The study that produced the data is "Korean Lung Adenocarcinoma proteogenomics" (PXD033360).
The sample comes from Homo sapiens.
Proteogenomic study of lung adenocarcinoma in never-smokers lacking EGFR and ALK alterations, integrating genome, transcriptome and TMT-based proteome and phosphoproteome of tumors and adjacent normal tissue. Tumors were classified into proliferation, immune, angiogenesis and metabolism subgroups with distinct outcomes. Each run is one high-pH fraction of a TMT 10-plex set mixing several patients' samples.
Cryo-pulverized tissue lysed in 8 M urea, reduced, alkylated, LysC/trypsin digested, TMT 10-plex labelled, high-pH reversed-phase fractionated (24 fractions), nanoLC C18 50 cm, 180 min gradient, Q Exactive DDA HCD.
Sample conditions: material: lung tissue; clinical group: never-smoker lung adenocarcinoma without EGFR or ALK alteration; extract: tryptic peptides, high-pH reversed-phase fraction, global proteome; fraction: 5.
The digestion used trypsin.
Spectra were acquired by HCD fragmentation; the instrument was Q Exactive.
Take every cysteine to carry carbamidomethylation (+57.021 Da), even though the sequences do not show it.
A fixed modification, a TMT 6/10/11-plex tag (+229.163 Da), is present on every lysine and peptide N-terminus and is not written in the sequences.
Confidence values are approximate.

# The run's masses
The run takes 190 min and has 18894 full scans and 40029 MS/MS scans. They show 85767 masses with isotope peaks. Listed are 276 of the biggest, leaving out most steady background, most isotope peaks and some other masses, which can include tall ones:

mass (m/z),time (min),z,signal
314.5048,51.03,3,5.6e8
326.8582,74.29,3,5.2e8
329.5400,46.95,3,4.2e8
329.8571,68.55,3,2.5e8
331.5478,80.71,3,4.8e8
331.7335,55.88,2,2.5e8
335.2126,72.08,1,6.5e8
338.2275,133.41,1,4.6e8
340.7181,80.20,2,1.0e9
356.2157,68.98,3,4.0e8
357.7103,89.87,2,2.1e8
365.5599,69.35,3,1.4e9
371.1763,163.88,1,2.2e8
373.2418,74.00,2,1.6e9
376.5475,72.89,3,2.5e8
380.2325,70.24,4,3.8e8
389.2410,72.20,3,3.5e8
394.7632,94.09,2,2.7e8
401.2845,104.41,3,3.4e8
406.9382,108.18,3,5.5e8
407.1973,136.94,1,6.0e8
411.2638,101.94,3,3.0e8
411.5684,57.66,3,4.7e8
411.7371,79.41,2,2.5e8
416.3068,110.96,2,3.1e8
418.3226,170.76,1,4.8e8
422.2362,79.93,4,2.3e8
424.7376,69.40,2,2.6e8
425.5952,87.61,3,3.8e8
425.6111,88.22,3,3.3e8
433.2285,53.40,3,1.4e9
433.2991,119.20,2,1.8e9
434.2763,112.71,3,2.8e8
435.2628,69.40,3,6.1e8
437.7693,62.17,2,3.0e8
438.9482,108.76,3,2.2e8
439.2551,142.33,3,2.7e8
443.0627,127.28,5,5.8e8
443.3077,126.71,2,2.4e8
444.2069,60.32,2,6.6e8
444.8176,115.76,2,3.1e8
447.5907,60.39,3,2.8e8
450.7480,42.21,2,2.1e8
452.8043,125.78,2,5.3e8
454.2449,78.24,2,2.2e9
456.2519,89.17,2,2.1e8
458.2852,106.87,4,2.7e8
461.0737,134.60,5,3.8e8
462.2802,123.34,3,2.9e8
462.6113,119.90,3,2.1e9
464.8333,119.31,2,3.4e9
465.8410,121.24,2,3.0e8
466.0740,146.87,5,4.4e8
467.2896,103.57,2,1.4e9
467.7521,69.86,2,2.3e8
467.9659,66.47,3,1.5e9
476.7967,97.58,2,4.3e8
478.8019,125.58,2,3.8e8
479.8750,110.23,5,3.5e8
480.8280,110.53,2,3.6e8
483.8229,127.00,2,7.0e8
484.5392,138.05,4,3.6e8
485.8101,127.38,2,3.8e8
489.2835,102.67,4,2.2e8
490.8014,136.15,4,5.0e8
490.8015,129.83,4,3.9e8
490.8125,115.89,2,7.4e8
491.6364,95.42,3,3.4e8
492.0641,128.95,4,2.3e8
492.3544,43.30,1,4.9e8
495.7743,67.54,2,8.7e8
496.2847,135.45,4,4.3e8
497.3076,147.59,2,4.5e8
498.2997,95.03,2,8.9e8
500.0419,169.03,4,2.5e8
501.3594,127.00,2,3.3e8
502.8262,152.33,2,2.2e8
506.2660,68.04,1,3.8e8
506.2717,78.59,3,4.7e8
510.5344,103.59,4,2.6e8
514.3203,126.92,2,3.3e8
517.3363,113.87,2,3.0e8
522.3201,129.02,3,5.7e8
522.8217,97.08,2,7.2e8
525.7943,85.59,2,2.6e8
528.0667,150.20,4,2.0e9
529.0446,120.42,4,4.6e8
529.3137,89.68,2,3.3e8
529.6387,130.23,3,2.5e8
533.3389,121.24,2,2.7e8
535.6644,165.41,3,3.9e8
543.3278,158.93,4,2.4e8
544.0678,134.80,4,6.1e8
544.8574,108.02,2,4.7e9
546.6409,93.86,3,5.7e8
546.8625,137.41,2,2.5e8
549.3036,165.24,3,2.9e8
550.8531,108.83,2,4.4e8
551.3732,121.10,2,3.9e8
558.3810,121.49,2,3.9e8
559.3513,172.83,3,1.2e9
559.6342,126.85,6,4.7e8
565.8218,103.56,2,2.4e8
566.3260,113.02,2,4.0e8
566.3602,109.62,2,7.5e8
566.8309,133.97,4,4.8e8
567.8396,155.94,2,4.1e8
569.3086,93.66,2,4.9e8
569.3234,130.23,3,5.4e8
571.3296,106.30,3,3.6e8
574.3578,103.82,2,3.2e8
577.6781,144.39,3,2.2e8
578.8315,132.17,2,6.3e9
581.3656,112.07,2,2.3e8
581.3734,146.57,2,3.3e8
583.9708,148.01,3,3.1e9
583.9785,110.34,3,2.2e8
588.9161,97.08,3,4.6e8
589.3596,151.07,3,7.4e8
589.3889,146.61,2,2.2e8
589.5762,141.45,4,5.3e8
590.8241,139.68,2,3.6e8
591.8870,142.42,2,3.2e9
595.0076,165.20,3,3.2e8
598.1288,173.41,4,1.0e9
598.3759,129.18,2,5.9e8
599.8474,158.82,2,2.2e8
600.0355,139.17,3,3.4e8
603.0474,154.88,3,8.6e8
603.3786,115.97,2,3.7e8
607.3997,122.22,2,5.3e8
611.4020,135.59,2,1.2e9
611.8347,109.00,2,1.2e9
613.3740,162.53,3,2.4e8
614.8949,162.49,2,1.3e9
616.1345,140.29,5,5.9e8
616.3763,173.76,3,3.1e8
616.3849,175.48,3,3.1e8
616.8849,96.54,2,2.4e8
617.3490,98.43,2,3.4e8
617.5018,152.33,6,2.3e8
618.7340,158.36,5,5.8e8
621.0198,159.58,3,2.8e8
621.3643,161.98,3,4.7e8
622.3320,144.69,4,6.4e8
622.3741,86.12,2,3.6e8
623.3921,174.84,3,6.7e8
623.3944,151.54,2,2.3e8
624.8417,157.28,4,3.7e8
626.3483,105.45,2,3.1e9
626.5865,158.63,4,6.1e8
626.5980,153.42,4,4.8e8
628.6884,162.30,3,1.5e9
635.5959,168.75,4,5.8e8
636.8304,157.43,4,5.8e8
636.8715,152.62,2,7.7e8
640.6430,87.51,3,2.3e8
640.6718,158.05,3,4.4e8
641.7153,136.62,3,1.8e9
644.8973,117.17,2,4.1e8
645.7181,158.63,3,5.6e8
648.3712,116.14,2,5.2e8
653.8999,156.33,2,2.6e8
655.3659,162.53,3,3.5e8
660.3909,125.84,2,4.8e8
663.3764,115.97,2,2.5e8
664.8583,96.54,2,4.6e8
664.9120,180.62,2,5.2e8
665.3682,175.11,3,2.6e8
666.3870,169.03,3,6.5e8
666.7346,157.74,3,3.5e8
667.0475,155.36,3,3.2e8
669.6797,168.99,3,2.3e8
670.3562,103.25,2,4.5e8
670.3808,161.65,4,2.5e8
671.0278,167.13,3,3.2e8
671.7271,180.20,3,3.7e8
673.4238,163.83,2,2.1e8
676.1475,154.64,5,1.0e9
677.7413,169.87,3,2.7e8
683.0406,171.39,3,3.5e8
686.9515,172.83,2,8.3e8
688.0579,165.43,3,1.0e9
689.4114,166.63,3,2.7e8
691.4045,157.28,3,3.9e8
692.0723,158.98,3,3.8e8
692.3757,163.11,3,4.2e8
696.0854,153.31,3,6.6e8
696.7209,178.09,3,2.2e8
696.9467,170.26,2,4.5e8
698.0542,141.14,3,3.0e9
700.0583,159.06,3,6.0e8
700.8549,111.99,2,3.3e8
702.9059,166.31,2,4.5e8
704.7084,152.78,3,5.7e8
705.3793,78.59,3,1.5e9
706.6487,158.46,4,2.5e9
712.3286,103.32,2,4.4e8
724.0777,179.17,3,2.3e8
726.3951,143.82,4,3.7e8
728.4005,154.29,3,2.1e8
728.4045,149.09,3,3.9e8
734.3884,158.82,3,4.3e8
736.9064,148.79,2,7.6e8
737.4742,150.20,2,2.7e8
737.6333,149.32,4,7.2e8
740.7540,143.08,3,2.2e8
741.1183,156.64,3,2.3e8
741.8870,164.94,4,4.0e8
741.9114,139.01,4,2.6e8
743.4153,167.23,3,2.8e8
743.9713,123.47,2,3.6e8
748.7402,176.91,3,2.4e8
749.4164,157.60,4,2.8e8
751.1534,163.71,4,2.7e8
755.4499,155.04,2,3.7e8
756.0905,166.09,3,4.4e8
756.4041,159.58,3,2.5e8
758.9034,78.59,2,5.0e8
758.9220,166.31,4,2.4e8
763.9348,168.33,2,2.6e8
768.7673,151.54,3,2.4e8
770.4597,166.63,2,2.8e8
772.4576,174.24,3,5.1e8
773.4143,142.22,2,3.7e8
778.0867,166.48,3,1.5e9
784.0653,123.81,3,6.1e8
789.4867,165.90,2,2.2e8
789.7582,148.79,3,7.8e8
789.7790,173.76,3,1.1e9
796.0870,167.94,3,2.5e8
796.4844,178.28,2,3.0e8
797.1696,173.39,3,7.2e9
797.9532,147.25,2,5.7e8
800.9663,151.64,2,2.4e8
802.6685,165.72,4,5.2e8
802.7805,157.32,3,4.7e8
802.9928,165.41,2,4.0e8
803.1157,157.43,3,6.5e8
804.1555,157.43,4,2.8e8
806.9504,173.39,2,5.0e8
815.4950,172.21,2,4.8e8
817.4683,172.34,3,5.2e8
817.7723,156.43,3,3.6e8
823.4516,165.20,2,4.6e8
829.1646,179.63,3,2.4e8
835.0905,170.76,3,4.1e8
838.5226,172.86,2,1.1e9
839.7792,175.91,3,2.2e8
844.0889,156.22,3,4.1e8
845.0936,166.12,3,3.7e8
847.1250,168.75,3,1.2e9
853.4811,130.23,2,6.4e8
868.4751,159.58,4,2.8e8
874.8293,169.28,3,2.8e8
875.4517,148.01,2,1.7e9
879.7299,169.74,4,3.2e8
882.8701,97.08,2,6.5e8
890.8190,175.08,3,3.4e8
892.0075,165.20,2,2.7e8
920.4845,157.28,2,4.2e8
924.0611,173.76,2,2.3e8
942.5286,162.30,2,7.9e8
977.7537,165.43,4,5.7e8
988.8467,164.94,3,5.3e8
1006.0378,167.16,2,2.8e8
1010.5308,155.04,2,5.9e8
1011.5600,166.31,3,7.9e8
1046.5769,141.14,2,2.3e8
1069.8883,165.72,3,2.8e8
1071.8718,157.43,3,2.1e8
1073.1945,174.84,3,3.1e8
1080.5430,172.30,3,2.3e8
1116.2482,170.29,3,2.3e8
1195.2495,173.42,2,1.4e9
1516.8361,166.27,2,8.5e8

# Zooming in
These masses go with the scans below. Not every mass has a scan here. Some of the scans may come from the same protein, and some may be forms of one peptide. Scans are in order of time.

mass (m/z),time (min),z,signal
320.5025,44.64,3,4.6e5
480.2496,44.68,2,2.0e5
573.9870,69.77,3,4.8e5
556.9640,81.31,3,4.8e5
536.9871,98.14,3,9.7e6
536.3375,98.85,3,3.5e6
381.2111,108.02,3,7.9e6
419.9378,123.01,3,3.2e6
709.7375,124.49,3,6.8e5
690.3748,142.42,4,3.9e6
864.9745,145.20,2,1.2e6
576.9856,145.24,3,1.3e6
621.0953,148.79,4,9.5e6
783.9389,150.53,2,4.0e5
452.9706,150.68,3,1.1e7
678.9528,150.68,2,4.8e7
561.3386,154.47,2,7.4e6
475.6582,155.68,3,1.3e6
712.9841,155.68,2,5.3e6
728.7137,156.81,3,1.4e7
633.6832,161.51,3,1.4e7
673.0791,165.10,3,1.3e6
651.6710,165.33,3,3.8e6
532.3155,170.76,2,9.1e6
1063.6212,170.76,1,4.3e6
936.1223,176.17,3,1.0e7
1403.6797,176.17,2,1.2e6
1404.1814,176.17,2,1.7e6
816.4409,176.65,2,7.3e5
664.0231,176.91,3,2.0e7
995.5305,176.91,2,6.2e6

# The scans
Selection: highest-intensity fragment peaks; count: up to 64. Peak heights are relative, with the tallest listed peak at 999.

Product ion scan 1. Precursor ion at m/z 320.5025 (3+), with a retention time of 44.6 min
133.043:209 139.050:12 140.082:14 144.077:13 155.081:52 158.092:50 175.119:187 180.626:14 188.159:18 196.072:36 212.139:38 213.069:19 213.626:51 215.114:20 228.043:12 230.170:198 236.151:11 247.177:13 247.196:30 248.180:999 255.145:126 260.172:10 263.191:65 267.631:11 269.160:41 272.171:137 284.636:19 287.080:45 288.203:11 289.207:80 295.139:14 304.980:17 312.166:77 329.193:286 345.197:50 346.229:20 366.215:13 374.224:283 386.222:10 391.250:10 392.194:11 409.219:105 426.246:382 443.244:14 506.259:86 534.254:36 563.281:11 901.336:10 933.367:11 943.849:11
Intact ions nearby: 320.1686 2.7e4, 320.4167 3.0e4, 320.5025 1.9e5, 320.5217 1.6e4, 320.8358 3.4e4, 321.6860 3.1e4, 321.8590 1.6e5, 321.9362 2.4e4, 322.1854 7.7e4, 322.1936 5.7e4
ID: GSCPGPR, 99%
What each peak is:
y_4 426.246
y_3 329.193
b_2 374.224
imm. C(cam) 133.043
whole tag 230.170
y_1 175.119
y_2 272.171
y_2-NH3 255.145
y_4-NH3 409.219
a_3 506.259
y_3-NH3 312.166
int(PG) 155.081
y_4^2+ 213.626
y_1-NH3 158.092
b_3 534.254
a_2 346.229

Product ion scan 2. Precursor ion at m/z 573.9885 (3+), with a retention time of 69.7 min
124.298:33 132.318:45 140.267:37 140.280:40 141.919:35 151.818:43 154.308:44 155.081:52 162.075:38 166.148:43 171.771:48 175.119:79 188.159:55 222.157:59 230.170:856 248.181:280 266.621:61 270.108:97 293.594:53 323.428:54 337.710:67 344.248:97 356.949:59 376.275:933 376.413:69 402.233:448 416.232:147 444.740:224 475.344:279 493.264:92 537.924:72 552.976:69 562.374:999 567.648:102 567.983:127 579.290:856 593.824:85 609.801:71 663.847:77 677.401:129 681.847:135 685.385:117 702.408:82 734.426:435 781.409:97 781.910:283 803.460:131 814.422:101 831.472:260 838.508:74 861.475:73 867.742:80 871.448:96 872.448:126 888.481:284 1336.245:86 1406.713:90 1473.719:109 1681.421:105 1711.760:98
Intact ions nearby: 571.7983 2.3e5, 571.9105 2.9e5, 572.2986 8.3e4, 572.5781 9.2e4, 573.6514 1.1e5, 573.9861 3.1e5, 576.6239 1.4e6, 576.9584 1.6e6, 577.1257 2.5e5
ID: RTSQEGPGDSVK isolated at M+1, 99%
What each peak is:
y_3 562.374
y_1 376.275
b_9^2+ 579.290
whole tag 230.170
y_5 734.426
b_6 888.481
y_2 475.344
y_6 831.472
b_6^2+ 444.740
b_5^2+ 416.232
y_4 677.401
prec-NH3^3+ 567.983
b_6-NH3 13C 872.448
b_4-NH3 685.385
prec-H2O^3+ 567.648
b_5-NH3 814.422
int(PGD) 270.108
b_6-NH3 871.448
b_7^2+ 493.264
b_4 702.408
int(GP) 155.081

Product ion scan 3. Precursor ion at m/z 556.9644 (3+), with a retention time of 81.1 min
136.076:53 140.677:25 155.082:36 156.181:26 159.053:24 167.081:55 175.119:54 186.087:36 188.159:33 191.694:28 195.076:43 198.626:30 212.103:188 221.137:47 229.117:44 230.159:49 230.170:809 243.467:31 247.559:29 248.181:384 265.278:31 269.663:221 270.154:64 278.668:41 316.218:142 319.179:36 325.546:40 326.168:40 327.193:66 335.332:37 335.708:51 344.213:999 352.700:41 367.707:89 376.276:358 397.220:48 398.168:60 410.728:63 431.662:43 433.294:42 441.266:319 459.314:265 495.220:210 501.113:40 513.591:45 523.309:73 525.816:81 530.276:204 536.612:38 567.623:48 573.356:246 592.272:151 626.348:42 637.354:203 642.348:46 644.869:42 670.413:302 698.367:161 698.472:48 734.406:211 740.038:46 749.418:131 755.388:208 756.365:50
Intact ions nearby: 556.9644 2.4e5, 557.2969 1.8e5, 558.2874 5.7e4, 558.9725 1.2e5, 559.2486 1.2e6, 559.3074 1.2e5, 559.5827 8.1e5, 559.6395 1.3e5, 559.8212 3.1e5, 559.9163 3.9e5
ID: NPPPNADPNM[+15.9949]K, 99%
What each peak is:
b_1 344.213
whole tag 230.170
y_1 376.276
b_2 441.266
y_4-CH4SO 670.413
y_2-CH4SO 459.314
y_3-CH4SO 573.356
y_4 734.406
int(PPNAD) 495.220
y_3 637.354
int(PPPNAD) 592.272
a_1 316.218
b_5 749.418
y_4^2+ 367.707
y_2 523.309
int(PNAD) 398.168
y_4-CH4SO^2+ 335.708
y_3^2+ 319.179

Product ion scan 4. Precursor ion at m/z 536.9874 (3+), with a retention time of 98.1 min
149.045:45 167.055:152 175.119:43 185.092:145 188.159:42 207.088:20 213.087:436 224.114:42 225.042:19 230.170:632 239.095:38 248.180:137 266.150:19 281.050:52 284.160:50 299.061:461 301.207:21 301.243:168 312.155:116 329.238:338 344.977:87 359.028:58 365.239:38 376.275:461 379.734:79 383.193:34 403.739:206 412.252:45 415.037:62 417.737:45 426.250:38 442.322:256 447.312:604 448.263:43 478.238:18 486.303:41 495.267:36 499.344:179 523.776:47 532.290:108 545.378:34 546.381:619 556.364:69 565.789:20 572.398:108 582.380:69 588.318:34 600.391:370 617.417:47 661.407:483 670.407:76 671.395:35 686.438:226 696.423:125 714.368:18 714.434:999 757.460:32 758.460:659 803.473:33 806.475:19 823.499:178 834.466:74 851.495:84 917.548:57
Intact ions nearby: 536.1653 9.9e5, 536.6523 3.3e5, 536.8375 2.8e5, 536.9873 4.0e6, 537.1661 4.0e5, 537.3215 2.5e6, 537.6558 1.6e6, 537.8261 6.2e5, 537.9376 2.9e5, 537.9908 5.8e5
ID: VLGTNHPDVAK, 99%
What each peak is:
b_5 714.434
y_5 758.460
whole tag 230.170
y_3 546.381
y_2 447.312
y_4 661.407
y_1 376.275
int(PD) 213.087
b_4 600.391
b_1 329.238
b_2 442.322
a_5 686.438
b_3 499.344
a_6 823.499
a_1 301.243
int(PD-CO) 185.092
b_5-H2O 696.423
int(PDV) 312.155
b_8^2+ 532.290
a_4 572.398
b_6 851.495
y_5^2+ 379.734
b_6-NH3 834.466
b_4-H2O 582.380
b_8-NH3^2+ 523.776
b_6-NH3^2+ 417.737
y_6^2+ 448.263
b_6^2+ 426.250
int(PDVA) 383.193

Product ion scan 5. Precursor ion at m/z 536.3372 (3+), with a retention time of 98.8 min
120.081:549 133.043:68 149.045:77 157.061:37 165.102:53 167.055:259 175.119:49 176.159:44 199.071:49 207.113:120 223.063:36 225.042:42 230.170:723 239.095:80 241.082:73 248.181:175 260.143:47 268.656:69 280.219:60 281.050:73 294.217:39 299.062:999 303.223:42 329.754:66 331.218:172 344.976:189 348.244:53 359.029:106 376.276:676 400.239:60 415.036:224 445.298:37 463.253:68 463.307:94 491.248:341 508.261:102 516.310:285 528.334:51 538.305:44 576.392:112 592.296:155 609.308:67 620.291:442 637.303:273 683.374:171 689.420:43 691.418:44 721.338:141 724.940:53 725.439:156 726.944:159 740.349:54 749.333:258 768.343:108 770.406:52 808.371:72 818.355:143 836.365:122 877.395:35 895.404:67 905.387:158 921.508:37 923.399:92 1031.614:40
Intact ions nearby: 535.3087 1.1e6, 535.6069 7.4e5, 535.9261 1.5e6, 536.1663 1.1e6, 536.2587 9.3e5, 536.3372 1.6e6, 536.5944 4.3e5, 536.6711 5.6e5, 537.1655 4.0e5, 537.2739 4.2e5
ID: KVTEDLSK, 90%
What each peak is:
whole tag 230.170
y_1 376.276
b_5^2+ 516.310
y_3 576.392
y_2 463.307
y_4 691.418
b_5 1031.614
b_1^2+ 294.217
y_6 921.508
y_2-H2O 445.298

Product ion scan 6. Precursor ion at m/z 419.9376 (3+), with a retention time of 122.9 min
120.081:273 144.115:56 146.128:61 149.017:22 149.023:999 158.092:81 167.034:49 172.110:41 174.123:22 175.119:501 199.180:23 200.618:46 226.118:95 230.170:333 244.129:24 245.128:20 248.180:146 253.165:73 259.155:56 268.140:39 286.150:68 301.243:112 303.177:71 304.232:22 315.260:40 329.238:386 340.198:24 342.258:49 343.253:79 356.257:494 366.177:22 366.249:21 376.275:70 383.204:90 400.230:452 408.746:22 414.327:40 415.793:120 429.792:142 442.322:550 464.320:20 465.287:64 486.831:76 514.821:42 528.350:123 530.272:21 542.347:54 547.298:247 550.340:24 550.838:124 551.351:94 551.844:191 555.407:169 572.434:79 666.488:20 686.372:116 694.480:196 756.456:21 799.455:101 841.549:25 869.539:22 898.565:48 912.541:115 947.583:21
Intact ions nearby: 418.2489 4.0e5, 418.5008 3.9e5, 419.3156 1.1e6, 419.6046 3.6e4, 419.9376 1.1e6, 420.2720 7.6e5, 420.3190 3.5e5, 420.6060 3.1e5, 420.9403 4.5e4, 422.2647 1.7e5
ID: VLLRFPQR, 99%
What each peak is:
b_2 442.322
y_1 175.119
b_4^2+ 356.257
y_3 400.230
b_1 329.238
whole tag 230.170
imm. F 120.081
y_4 547.298
b_4-NH3 694.480
b_3 555.407
b_5^2+ 429.792
y_5-NH3 686.372
y_7-NH3 912.541
a_1 301.243
y_6-NH3 799.455
int(PQ) 226.118
y_3-NH3 383.204
y_1-NH3 158.092
y_2 303.177
y_2-NH3 286.150
y_7^2+ 465.287
b_7^2+ 542.347
y_3^2+ 200.618
a_2 414.327
b_5-NH3 841.549
y_6^2+ 408.746
y_4-NH3 530.272
int(FP) 245.128

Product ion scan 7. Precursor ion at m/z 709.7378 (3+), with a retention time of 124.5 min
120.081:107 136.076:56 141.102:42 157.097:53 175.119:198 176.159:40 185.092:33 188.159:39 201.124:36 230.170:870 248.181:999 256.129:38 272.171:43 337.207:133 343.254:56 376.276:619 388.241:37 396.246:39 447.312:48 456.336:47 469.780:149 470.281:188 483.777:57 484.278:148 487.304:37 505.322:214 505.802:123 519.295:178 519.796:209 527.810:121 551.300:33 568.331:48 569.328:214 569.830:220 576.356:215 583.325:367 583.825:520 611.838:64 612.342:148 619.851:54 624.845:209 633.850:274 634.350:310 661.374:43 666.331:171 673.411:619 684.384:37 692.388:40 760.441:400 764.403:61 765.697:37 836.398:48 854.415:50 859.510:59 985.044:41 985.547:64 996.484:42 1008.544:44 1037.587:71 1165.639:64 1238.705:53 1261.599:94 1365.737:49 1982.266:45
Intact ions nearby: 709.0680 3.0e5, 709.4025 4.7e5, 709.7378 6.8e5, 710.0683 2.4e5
ID: unassigned

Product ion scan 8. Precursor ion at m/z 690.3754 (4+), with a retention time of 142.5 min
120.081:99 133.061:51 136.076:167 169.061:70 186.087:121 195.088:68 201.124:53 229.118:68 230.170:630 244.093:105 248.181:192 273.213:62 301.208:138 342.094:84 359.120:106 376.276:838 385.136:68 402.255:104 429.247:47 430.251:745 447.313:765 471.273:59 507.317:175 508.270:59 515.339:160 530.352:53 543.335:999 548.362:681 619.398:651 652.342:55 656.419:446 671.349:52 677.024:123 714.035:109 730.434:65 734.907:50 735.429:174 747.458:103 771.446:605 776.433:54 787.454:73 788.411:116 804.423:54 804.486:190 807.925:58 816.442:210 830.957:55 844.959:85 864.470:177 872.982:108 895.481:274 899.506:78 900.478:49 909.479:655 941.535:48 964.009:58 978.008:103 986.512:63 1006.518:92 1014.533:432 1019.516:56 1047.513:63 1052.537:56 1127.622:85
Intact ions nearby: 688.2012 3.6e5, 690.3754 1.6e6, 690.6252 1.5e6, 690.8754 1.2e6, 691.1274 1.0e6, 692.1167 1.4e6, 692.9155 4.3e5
ID: AEIIDQDLYERLEHGQATAK, 99%
What each peak is:
b_3 543.335
y_1 376.276
y_2 447.313
b_2 430.251
y_3 548.362
b_13^2+ 909.479
y_4 619.398
whole tag 230.170
b_5 771.446
b_4 656.419
b_7 1014.533
y_12^2+ 816.442
y_6 804.486
y_13-NH3^2+ 864.470
imm. Y 136.076
a_3 515.339
b_1 301.208
int(GQ) 186.087
b_11^2+ 788.411
b_16^3+ 714.035
y_13^2+ 872.982
int(DQD) 359.120
int(DQ) 244.093
a_2 402.255
y_5 747.458
b_14^2+ 978.008
b_15^2+ 1006.518
b_12^2+ 844.959
b_8 1127.622
b_6 899.506
y_6-NH3 787.454
int(HG) 195.088
int(ID) 229.118
y_5-NH3 730.434
a_1 273.213
y_7^2+ 471.273
y_12-NH3^2+ 807.925
b_14^3+ 652.342
int(ID-CO) 201.124
y_3-H2O 530.352
b_15^3+ 671.349
y_11^2+ 734.907
b_13-H2O^2+ 900.478
y_7 941.535

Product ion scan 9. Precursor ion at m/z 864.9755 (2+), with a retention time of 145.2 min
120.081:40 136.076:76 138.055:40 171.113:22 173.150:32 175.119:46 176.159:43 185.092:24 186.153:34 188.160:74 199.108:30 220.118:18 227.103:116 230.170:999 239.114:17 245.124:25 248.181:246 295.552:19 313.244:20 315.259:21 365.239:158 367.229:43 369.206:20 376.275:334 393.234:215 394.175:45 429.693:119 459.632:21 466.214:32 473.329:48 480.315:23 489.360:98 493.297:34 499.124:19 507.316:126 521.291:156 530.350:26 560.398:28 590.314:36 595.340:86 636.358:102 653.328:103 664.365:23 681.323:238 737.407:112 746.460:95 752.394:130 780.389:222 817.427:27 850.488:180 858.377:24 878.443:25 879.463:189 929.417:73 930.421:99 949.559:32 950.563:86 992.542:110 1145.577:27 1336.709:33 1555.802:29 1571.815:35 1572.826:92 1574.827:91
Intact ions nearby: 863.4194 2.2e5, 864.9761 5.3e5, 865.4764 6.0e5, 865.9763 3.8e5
ID: YQCVVLTEMK, 99%
What each peak is:
whole tag 230.170
y_1 376.275
b_3 681.323
b_4 780.389
b_1 393.234
b_5 879.463
y_5 850.488
a_1 365.239
b_2 521.291
a_4 752.394
y_2 507.316
y_4 737.407
b_6 992.542
a_3 653.328
y_3 636.358
imm. Y 136.076
a_2 493.297
y_9 1336.709
y_6 949.559

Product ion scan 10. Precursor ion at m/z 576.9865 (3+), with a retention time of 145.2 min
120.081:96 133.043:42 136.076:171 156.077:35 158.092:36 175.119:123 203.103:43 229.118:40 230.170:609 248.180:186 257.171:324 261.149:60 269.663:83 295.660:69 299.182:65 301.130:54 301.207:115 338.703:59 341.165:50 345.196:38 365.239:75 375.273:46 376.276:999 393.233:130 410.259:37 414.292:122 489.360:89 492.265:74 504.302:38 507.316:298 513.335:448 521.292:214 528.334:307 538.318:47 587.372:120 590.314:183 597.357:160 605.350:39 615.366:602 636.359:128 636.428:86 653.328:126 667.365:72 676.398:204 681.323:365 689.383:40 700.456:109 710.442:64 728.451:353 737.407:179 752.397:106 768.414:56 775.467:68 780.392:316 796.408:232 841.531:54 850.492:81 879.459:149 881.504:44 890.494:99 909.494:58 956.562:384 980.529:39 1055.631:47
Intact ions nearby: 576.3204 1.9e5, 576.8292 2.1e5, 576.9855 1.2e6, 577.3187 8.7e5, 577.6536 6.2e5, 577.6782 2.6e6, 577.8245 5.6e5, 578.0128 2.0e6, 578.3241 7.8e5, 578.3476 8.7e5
Same neutral mass as scan 9, in a different charge state and at about the same time. The peaks in common include scan 9's b_3, b_4, b_5, y_1, y_2, y_3, y_4 and y_5.
ID: YQCVVLTEMK, 99%
What each peak is:
y_1 376.276
whole tag 230.170
b_3 681.323
b_4 780.392
y_2 507.316
b_2 521.292
y_4 737.407
imm. Y 136.076
b_5 879.459
b_1 393.233
y_3 636.359
a_3 653.328
a_4 752.397
y_5 850.492
a_1 365.239
imm. C(cam) 133.043
Likely also present: ALNSIIDVYHK (3+), giving b_2 414.292, y_2 513.335, b_3 528.334, b_4 615.366, y_3 676.398, b_5 728.451, y_4 775.467, b_6 841.531, y_5 890.494, b_7 956.562, b_8 1055.631

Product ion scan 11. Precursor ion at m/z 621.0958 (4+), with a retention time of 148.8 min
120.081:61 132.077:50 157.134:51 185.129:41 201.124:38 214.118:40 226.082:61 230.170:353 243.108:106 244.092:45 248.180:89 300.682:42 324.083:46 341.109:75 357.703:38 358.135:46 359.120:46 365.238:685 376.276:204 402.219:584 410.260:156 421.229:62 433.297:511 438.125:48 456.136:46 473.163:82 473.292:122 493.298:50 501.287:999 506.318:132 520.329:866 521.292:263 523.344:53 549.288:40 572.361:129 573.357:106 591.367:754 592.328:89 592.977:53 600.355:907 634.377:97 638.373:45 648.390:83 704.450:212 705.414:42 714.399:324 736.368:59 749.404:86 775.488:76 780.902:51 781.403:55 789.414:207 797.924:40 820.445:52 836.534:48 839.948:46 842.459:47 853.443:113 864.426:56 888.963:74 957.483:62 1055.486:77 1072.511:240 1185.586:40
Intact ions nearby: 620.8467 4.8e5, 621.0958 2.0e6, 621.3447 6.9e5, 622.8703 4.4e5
ID: no confident match

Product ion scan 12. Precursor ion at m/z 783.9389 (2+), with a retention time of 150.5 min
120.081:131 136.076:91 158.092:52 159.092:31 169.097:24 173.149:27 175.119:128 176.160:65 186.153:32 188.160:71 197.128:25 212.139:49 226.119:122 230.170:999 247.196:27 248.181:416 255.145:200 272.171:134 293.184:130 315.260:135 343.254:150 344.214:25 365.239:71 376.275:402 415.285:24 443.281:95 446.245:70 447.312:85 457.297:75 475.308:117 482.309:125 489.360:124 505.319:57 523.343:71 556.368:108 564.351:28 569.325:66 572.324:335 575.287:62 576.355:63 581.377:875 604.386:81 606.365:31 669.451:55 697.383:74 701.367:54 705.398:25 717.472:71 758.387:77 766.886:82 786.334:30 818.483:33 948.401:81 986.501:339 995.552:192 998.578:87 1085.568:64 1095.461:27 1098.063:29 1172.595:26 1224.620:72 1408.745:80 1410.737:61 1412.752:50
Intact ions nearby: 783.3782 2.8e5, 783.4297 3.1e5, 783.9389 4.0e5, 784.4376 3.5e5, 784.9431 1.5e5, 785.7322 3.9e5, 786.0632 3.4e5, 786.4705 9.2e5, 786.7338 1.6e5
ID: IGGN[+0.9840]EGIDVPIPR, 99%
What each peak is:
whole tag 230.170
y_5 581.377
b_8 986.501
b_4 572.324
y_2-NH3 255.145
y_9 995.552
b_1 343.254
a_1 315.260
y_2 272.171
y_1 175.119
y_4 482.309
b_6 758.387
b_3 457.297
y_12 1224.620
b_9 1085.568
b_5 701.367
y_1-NH3 158.092
y_5-NH3 564.351

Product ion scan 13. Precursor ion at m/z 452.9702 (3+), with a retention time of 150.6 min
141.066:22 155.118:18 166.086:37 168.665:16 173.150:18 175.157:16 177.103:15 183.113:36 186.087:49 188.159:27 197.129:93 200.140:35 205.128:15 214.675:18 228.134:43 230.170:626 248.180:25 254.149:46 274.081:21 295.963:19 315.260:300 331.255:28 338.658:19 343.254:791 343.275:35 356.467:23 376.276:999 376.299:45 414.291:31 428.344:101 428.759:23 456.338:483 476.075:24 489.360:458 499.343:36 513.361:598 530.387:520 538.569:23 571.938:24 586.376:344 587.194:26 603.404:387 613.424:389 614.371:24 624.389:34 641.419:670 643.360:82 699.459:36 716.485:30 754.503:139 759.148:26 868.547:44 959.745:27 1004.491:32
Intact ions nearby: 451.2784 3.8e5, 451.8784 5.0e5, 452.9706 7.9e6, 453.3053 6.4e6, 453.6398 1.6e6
ID: LIGQLNLK, 99%
What each peak is:
y_1 376.276
b_1 343.254
b_4 641.419
whole tag 230.170
b_3 513.361
b_2 456.338
y_2 489.360
a_4 613.424
y_3 603.404
y_3-NH3 586.376
a_1 315.260
b_5 754.503
a_2 428.344
int(GQ) 186.087
b_6 868.547
int(LN) 228.134
y_4-NH3 699.459
int(LN-CO) 200.140
b_4-NH3 624.389
y_4 716.485

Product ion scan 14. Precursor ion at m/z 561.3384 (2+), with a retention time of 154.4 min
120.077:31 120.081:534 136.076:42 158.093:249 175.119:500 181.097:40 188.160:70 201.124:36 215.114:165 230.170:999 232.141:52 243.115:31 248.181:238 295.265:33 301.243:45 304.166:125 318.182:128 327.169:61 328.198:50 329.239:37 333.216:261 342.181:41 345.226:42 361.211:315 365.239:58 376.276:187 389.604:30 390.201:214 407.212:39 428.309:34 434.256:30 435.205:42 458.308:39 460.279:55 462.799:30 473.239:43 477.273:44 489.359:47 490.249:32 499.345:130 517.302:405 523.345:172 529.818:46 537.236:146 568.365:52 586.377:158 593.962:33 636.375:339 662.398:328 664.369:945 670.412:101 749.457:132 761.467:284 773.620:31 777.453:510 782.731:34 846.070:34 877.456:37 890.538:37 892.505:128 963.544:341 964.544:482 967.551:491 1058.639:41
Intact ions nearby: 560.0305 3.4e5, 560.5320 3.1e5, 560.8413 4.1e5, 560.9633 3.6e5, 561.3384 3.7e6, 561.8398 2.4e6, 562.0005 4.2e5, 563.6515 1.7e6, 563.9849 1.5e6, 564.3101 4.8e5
ID: MVGFIIGR, 99%
What each peak is:
whole tag 230.170
b_4 664.369
imm. F 120.081
b_5 777.453
y_1 175.119
b_3 517.302
a_4 636.375
y_6 662.398
b_1 361.211
y_7 761.467
a_1 333.216
y_1-NH3 158.093
y_2-NH3 215.114
a_5 749.457
int(GFI) 318.182
int(VGF) 304.166
b_2 460.279
y_2 232.141
y_3-NH3 328.198
y_3 345.226
y_4 458.308
b_6 890.538

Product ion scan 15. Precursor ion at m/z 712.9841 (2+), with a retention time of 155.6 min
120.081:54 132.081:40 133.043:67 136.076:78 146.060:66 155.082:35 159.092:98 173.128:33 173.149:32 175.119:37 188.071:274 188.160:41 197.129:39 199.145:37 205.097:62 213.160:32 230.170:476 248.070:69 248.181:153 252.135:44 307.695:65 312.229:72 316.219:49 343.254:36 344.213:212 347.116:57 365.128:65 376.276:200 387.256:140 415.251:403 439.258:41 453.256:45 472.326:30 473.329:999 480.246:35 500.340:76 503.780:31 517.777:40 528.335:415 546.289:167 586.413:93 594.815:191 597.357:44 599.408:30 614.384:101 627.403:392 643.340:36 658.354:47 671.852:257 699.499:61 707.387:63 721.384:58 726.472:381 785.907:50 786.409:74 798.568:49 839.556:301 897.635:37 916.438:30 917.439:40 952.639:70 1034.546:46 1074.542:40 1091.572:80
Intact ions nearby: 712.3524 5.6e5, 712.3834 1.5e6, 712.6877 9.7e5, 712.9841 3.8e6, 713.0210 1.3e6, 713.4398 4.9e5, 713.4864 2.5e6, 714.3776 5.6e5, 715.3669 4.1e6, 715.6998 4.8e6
ID: NAIVVLIPK, 99%
What each peak is:
y_2 473.329
whole tag 230.170
b_3 528.335
b_2 415.251
b_4 627.403
b_5 726.472
b_6 839.556
b_1 344.213
y_1 376.276
a_2 387.256
y_3 586.413
a_3 500.340
int(IVV) 312.229
b_7 952.639
y_4 699.499
y_5 798.568
a_1 316.219
y_6 897.635
int(VV) 199.145
int(IV) 213.160
a_4 599.408

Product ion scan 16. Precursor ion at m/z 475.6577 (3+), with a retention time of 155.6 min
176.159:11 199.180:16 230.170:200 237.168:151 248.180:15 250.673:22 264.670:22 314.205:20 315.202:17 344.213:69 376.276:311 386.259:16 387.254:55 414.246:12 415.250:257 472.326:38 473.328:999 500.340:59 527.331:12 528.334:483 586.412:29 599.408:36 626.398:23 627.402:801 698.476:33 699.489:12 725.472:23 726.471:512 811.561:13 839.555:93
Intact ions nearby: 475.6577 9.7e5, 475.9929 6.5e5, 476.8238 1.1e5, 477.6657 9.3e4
Same neutral mass as scan 15, in a different charge state and at about the same time. Shared peaks include scan 15's b_2, b_3, b_4, b_5, b_6, y_1, y_2 and y_3.
ID: NAIVVLIPK, 99%
What each peak is:
y_2 473.328
b_4 627.402
b_5 726.471
b_3 528.334
y_1 376.276
b_2 415.250
whole tag 230.170
y_2^2+ 237.168
b_6 839.555
b_1 344.213
a_3 500.340
a_2 387.254
a_4 599.408
a_5 698.476
y_3 586.412
a_6 811.561

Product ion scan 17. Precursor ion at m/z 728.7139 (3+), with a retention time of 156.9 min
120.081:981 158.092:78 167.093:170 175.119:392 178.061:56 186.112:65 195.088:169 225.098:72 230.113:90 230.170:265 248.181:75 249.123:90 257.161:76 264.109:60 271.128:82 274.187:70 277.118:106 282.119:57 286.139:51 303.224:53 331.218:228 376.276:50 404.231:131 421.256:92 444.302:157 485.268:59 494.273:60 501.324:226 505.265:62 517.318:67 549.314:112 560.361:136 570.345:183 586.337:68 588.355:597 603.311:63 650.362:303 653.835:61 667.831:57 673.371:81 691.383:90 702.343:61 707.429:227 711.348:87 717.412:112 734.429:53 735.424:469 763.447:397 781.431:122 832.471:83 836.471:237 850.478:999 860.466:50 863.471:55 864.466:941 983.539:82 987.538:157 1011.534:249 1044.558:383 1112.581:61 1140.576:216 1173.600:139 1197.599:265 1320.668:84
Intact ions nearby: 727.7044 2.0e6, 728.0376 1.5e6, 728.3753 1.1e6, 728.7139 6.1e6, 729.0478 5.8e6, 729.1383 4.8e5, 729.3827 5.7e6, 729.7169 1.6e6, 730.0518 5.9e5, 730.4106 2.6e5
ID: TLGSFEFEGHSLTQFVR, 99%
What each peak is:
y_7 850.478
imm. F 120.081
b_6 864.466
b_4 588.355
b_5 735.424
y_6 763.447
y_1 175.119
y_9 1044.558
y_5 650.362
b_9 1197.599
whole tag 230.170
b_7 1011.534
a_6 836.471
b_1 331.218
a_5 707.429
b_3 501.324
b_8 1140.576
b_4-H2O 570.345
int(GH-CO) 167.093
int(GH) 195.088
b_2 444.302
y_8 987.538
y_10 1173.600
a_4 560.361
y_3-NH3 404.231
y_4 549.314
b_5-H2O 717.412
int(FE) 277.118
y_3 421.256
int(FE-CO) 249.123
int(TQ) 230.113
b_11^2+ 711.348
y_11 1320.668
y_7-H2O 832.471
a_7 983.539
y_1-NH3 158.092
y_2-NH3 257.161
int(HS) 225.098
y_2 274.187
b_11-H2O^2+ 702.343
a_8 1112.581
int(GHS-H2O) 264.109
y_8^2+ 494.273
y_8-H2O^2+ 485.268
b_10^2+ 667.831
int(GHS) 282.119
a_1 303.224

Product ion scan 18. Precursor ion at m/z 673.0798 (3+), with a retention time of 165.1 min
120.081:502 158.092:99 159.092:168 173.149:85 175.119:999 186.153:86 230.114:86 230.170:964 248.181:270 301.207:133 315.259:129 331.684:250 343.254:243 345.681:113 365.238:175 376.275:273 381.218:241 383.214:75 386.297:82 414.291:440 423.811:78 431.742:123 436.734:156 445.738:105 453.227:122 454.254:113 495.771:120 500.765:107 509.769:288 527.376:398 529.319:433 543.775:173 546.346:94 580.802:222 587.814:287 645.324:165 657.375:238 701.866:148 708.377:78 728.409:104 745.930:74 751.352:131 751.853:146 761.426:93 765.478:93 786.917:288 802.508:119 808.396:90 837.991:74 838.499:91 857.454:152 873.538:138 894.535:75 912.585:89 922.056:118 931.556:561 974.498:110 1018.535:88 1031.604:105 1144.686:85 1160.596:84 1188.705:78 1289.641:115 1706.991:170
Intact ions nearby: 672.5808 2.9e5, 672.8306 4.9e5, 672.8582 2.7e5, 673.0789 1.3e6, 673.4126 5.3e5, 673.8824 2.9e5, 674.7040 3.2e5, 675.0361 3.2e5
ID: LALFQAIGKEVVDR, 99%
What each peak is:
y_1 175.119
whole tag 230.170
imm. F 120.081
b_2 414.291
b_3 527.376
b_1 343.254
b_6 873.538
a_1 315.259
b_5 802.508
b_13^2+ 922.056
y_7 1031.604
y_1-NH3 158.092
b_10^2+ 765.478
y_13^2+ 13C 838.499
y_8 1144.686
a_2 386.297
y_13^2+ 837.991
y_11^2+ 745.930

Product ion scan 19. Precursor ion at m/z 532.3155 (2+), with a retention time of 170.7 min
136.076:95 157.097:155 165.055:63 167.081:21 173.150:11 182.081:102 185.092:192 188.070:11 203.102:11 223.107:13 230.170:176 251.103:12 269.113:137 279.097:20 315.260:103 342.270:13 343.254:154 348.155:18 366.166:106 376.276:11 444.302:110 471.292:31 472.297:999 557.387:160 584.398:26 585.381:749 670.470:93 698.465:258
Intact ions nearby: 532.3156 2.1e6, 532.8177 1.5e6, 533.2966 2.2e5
ID: IELLPSY, 99%
What each peak is:
b_2 472.297
b_3 585.381
b_4 698.465
int(PS) 185.092
whole tag 230.170
a_3 557.387
int(PS-CO) 157.097
b_1 343.254
y_2 269.113
a_2 444.302
y_3 366.166
a_1 315.260
y_1 182.081
imm. Y 136.076
a_4 670.470
int(PS-H2O) 167.081
y_3-H2O 348.155
y_2-H2O 251.103

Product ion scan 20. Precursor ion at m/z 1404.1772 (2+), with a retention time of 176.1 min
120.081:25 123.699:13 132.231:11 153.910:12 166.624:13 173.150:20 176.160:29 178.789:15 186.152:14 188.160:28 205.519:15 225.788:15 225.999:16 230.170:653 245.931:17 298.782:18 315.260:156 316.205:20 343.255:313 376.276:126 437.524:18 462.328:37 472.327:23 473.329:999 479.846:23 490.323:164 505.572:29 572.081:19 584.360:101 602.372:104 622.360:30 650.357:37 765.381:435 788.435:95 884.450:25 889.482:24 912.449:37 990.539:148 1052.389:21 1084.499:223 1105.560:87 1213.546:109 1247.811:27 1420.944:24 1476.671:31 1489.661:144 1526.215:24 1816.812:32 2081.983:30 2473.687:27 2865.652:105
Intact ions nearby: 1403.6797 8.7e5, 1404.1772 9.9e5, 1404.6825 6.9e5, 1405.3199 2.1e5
ID: LFCDFGDEFEVLDTTGEEPK isolated at M+1, 99%
What each peak is:
y_2 473.329
whole tag 230.170
b_4 765.381
b_1 343.255
b_7 1084.499
b_2 490.323
a_1 315.260
y_7 990.539
b_10 1489.661
y_1 376.276
b_8 1213.546
y_3 602.372
y_3-H2O 584.360
y_5 788.435
y_8 1105.560
b_5 912.449
a_2 462.328
b_3 650.357
a_3 622.360
imm. F 120.081
a_5 884.450
y_6 889.482

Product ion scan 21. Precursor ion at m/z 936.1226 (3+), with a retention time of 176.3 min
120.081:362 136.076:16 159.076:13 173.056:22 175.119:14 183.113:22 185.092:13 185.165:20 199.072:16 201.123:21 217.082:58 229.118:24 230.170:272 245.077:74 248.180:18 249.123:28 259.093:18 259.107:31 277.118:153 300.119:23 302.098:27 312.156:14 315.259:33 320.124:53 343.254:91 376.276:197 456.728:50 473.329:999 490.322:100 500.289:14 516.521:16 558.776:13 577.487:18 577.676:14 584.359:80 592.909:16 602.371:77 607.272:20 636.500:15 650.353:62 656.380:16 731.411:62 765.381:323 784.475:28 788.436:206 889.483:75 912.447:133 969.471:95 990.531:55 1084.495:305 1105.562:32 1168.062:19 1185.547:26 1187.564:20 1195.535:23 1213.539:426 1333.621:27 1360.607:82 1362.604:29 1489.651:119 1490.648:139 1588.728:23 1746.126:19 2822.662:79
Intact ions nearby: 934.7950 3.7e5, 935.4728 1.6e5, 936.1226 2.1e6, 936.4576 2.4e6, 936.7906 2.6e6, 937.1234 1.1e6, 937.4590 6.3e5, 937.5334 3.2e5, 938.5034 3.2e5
ID: LFCDFGDEFEVLDTTGEEPK, 99%
What each peak is:
y_2 473.329
b_8 1213.539
imm. F 120.081
b_4 765.381
b_7 1084.495
whole tag 230.170
y_5 788.436
y_1 376.276
int(EF) 277.118
b_10 13C 1490.648
b_5 912.447
b_10 1489.651
b_2 490.322
b_6 969.471
b_1 343.254
b_9 1360.607
y_3-H2O 584.359
y_3 602.371
y_6 889.483
int(DE) 245.077
b_3 650.353
y_4 731.411
int(DT) 217.082
y_7 990.531
int(DFG) 320.124
a_1 315.259
y_8 1105.562
int(EF-H2O) 259.107
int(EF-CO) 249.123
int(GDE) 302.098
a_8 1185.547
int(EV) 229.118
b_11 1588.728
b_8-H2O 1195.535
int(GD) 173.056
int(EV-CO) 201.123
int(EE) 259.093
int(DT-H2O) 199.072
int(TG) 159.076

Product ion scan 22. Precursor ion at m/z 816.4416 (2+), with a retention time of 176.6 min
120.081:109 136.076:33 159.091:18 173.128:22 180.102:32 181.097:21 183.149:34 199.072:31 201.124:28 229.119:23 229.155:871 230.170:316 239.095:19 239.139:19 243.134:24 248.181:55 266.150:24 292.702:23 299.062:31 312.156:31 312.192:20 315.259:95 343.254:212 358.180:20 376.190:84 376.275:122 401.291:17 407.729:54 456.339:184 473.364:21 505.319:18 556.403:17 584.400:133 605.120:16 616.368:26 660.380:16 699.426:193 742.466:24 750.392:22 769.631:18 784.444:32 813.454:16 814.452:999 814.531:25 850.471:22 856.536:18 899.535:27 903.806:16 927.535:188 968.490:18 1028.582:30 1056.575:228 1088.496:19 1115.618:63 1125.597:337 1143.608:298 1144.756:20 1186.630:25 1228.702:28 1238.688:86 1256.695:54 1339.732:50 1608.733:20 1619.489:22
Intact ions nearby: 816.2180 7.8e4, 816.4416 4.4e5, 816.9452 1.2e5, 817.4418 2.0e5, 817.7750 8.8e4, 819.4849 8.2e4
ID: ILQDDIESLM[+15.9949]PI, 99%
What each peak is:
b_5 814.452
y_2 229.155
b_8-H2O 1125.597
whole tag 230.170
b_8 1143.608
b_7 1056.575
b_1 343.254
b_4 699.426
b_6 927.535
b_2 456.339
b_3 584.400
a_1 315.259
b_9-H2O 1238.688
y_3 376.190
a_8 1115.618
b_9 1256.695
b_10-CH4SO 1339.732
prec-CH4SO^2+ 784.444
a_7 1028.582
int(SL) 201.124
a_9 1228.702
a_6 899.535
int(IE) 243.134
int(DI) 229.119
int(SL-CO) 173.128
y_3-H2O 358.180
y_3-CH4SO 312.192
a_3 556.403

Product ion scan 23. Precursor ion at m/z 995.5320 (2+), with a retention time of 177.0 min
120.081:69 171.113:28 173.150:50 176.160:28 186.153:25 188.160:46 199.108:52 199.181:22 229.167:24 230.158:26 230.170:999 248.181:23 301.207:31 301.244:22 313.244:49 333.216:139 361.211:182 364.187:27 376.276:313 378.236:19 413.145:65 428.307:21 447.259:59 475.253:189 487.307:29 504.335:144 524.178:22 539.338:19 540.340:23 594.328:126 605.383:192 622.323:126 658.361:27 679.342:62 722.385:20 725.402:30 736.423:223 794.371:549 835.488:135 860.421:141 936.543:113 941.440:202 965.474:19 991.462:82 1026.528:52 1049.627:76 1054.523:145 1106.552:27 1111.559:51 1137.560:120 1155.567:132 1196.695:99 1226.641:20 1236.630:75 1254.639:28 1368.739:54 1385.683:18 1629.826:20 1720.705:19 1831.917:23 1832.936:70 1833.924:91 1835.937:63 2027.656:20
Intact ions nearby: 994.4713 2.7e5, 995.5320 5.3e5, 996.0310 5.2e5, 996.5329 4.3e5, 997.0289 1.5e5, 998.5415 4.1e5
ID: MNFGDFLTVMTQK, 99%
What each peak is:
whole tag 230.170
b_5 794.371
y_1 376.276
y_4 736.423
b_6 941.440
y_3 605.383
b_2 475.253
b_1 361.211
b_7 1054.523
y_2 504.335
a_1 333.216
y_5 835.488
b_8 1155.567
b_3 622.323
a_3 594.328
b_8-H2O 1137.560
y_6 936.543
y_8 1196.695
y_7 1049.627
b_9-H2O 1236.630
imm. F 120.081
b_4 679.342
a_2 447.259
y_10 1368.739
a_7 1026.528
y_2-NH3 487.307
b_9 1254.639
a_9 1226.641
b_10 1385.683

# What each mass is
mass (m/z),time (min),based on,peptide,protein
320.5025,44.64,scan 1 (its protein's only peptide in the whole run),GSCPGPR,CDS1 (rests on one peptide)
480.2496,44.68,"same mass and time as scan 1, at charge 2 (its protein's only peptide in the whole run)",GSCPGPR,CDS1 (rests on one peptide)
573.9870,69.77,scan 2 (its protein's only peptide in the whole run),RTSQEGPGDSVK isolated at M+1,KLC4 (rests on one peptide)
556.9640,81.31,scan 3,NPPPNADPNM[+15.9949]K,FUBP1
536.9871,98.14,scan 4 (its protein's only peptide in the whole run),VLGTNHPDVAK,KLC4 (rests on one peptide)
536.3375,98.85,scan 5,KVTEDLSK,MTOR
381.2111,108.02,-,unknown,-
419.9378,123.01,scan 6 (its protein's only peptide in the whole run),VLLRFPQR,LOXL1 (or a close relative) (rests on one peptide)
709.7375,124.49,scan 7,unknown,-
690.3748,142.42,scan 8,AEIIDQDLYERLEHGQATAK,EPPK1
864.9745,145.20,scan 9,YQCVVLTEMK,UBA6
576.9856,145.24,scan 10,YQCVVLTEMK,UBA6
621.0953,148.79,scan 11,unknown,-
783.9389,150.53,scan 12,IGGN[+0.9840]EGIDVPIPR,FUBP1
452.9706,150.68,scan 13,LIGQLNLK,USP9X (or a close relative)
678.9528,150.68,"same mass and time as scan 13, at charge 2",LIGQLNLK,USP9X (or a close relative)
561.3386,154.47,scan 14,MVGFIIGR,FUBP1 (or a close relative)
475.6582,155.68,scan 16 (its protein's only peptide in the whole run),NAIVVLIPK,DIS3 (rests on one peptide)
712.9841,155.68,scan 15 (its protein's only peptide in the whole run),NAIVVLIPK,DIS3 (rests on one peptide)
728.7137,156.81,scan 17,TLGSFEFEGHSLTQFVR,MTOR
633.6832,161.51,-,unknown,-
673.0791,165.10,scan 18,LALFQAIGKEVVDR,EPPK1
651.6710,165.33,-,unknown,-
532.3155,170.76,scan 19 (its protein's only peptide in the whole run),IELLPSY,SLC34A2 (rests on one peptide)
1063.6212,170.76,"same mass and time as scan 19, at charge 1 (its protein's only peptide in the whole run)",IELLPSY,SLC34A2 (rests on one peptide)
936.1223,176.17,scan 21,LFCDFGDEFEVLDTTGEEPK,UBA6
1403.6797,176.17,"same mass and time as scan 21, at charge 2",LFCDFGDEFEVLDTTGEEPK,UBA6
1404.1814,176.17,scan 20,LFCDFGDEFEVLDTTGEEPK isolated at M+1,UBA6
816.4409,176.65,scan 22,ILQDDIESLM[+15.9949]PI,ME2
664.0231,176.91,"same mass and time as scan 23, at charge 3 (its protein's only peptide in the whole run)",MNFGDFLTVMTQK,CETN2 (rests on one peptide)
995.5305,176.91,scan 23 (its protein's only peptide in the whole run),MNFGDFLTVMTQK,CETN2 (rests on one peptide)

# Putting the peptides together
- Scans 2 and 4: 2 peptides of Kinesin light chain 4 (KLC4, Q9NSK0). These scans cover residues 328-338 and 517-528 of its 619 residues.
- Scans 3, 12 and 14: 3 peptides of Far upstream element-binding protein 1 (FUBP1, Q96AE4). These scans cover residues 111-118, 272-284 and 415-425 of its 644 residues. 1 of the peptides could also come from a close relative.
- Scans 5 and 17: 2 peptides of Serine/threonine-protein kinase mTOR (MTOR, P42345). These scans cover residues 588-604 and 1868-1875 of its 2549 residues.
- Scans 8 and 18: 2 peptides of Epiplakin (EPPK1, P58107). These scans cover residues 131-144 and 575-594 of its 5088 residues.
- Scans 9, 10, 20 and 21: 2 peptides of Ubiquitin-like modifier-activating enzyme 6 (UBA6, A0AVT1). These scans cover residues 154-163 and 195-214 of its 1052 residues.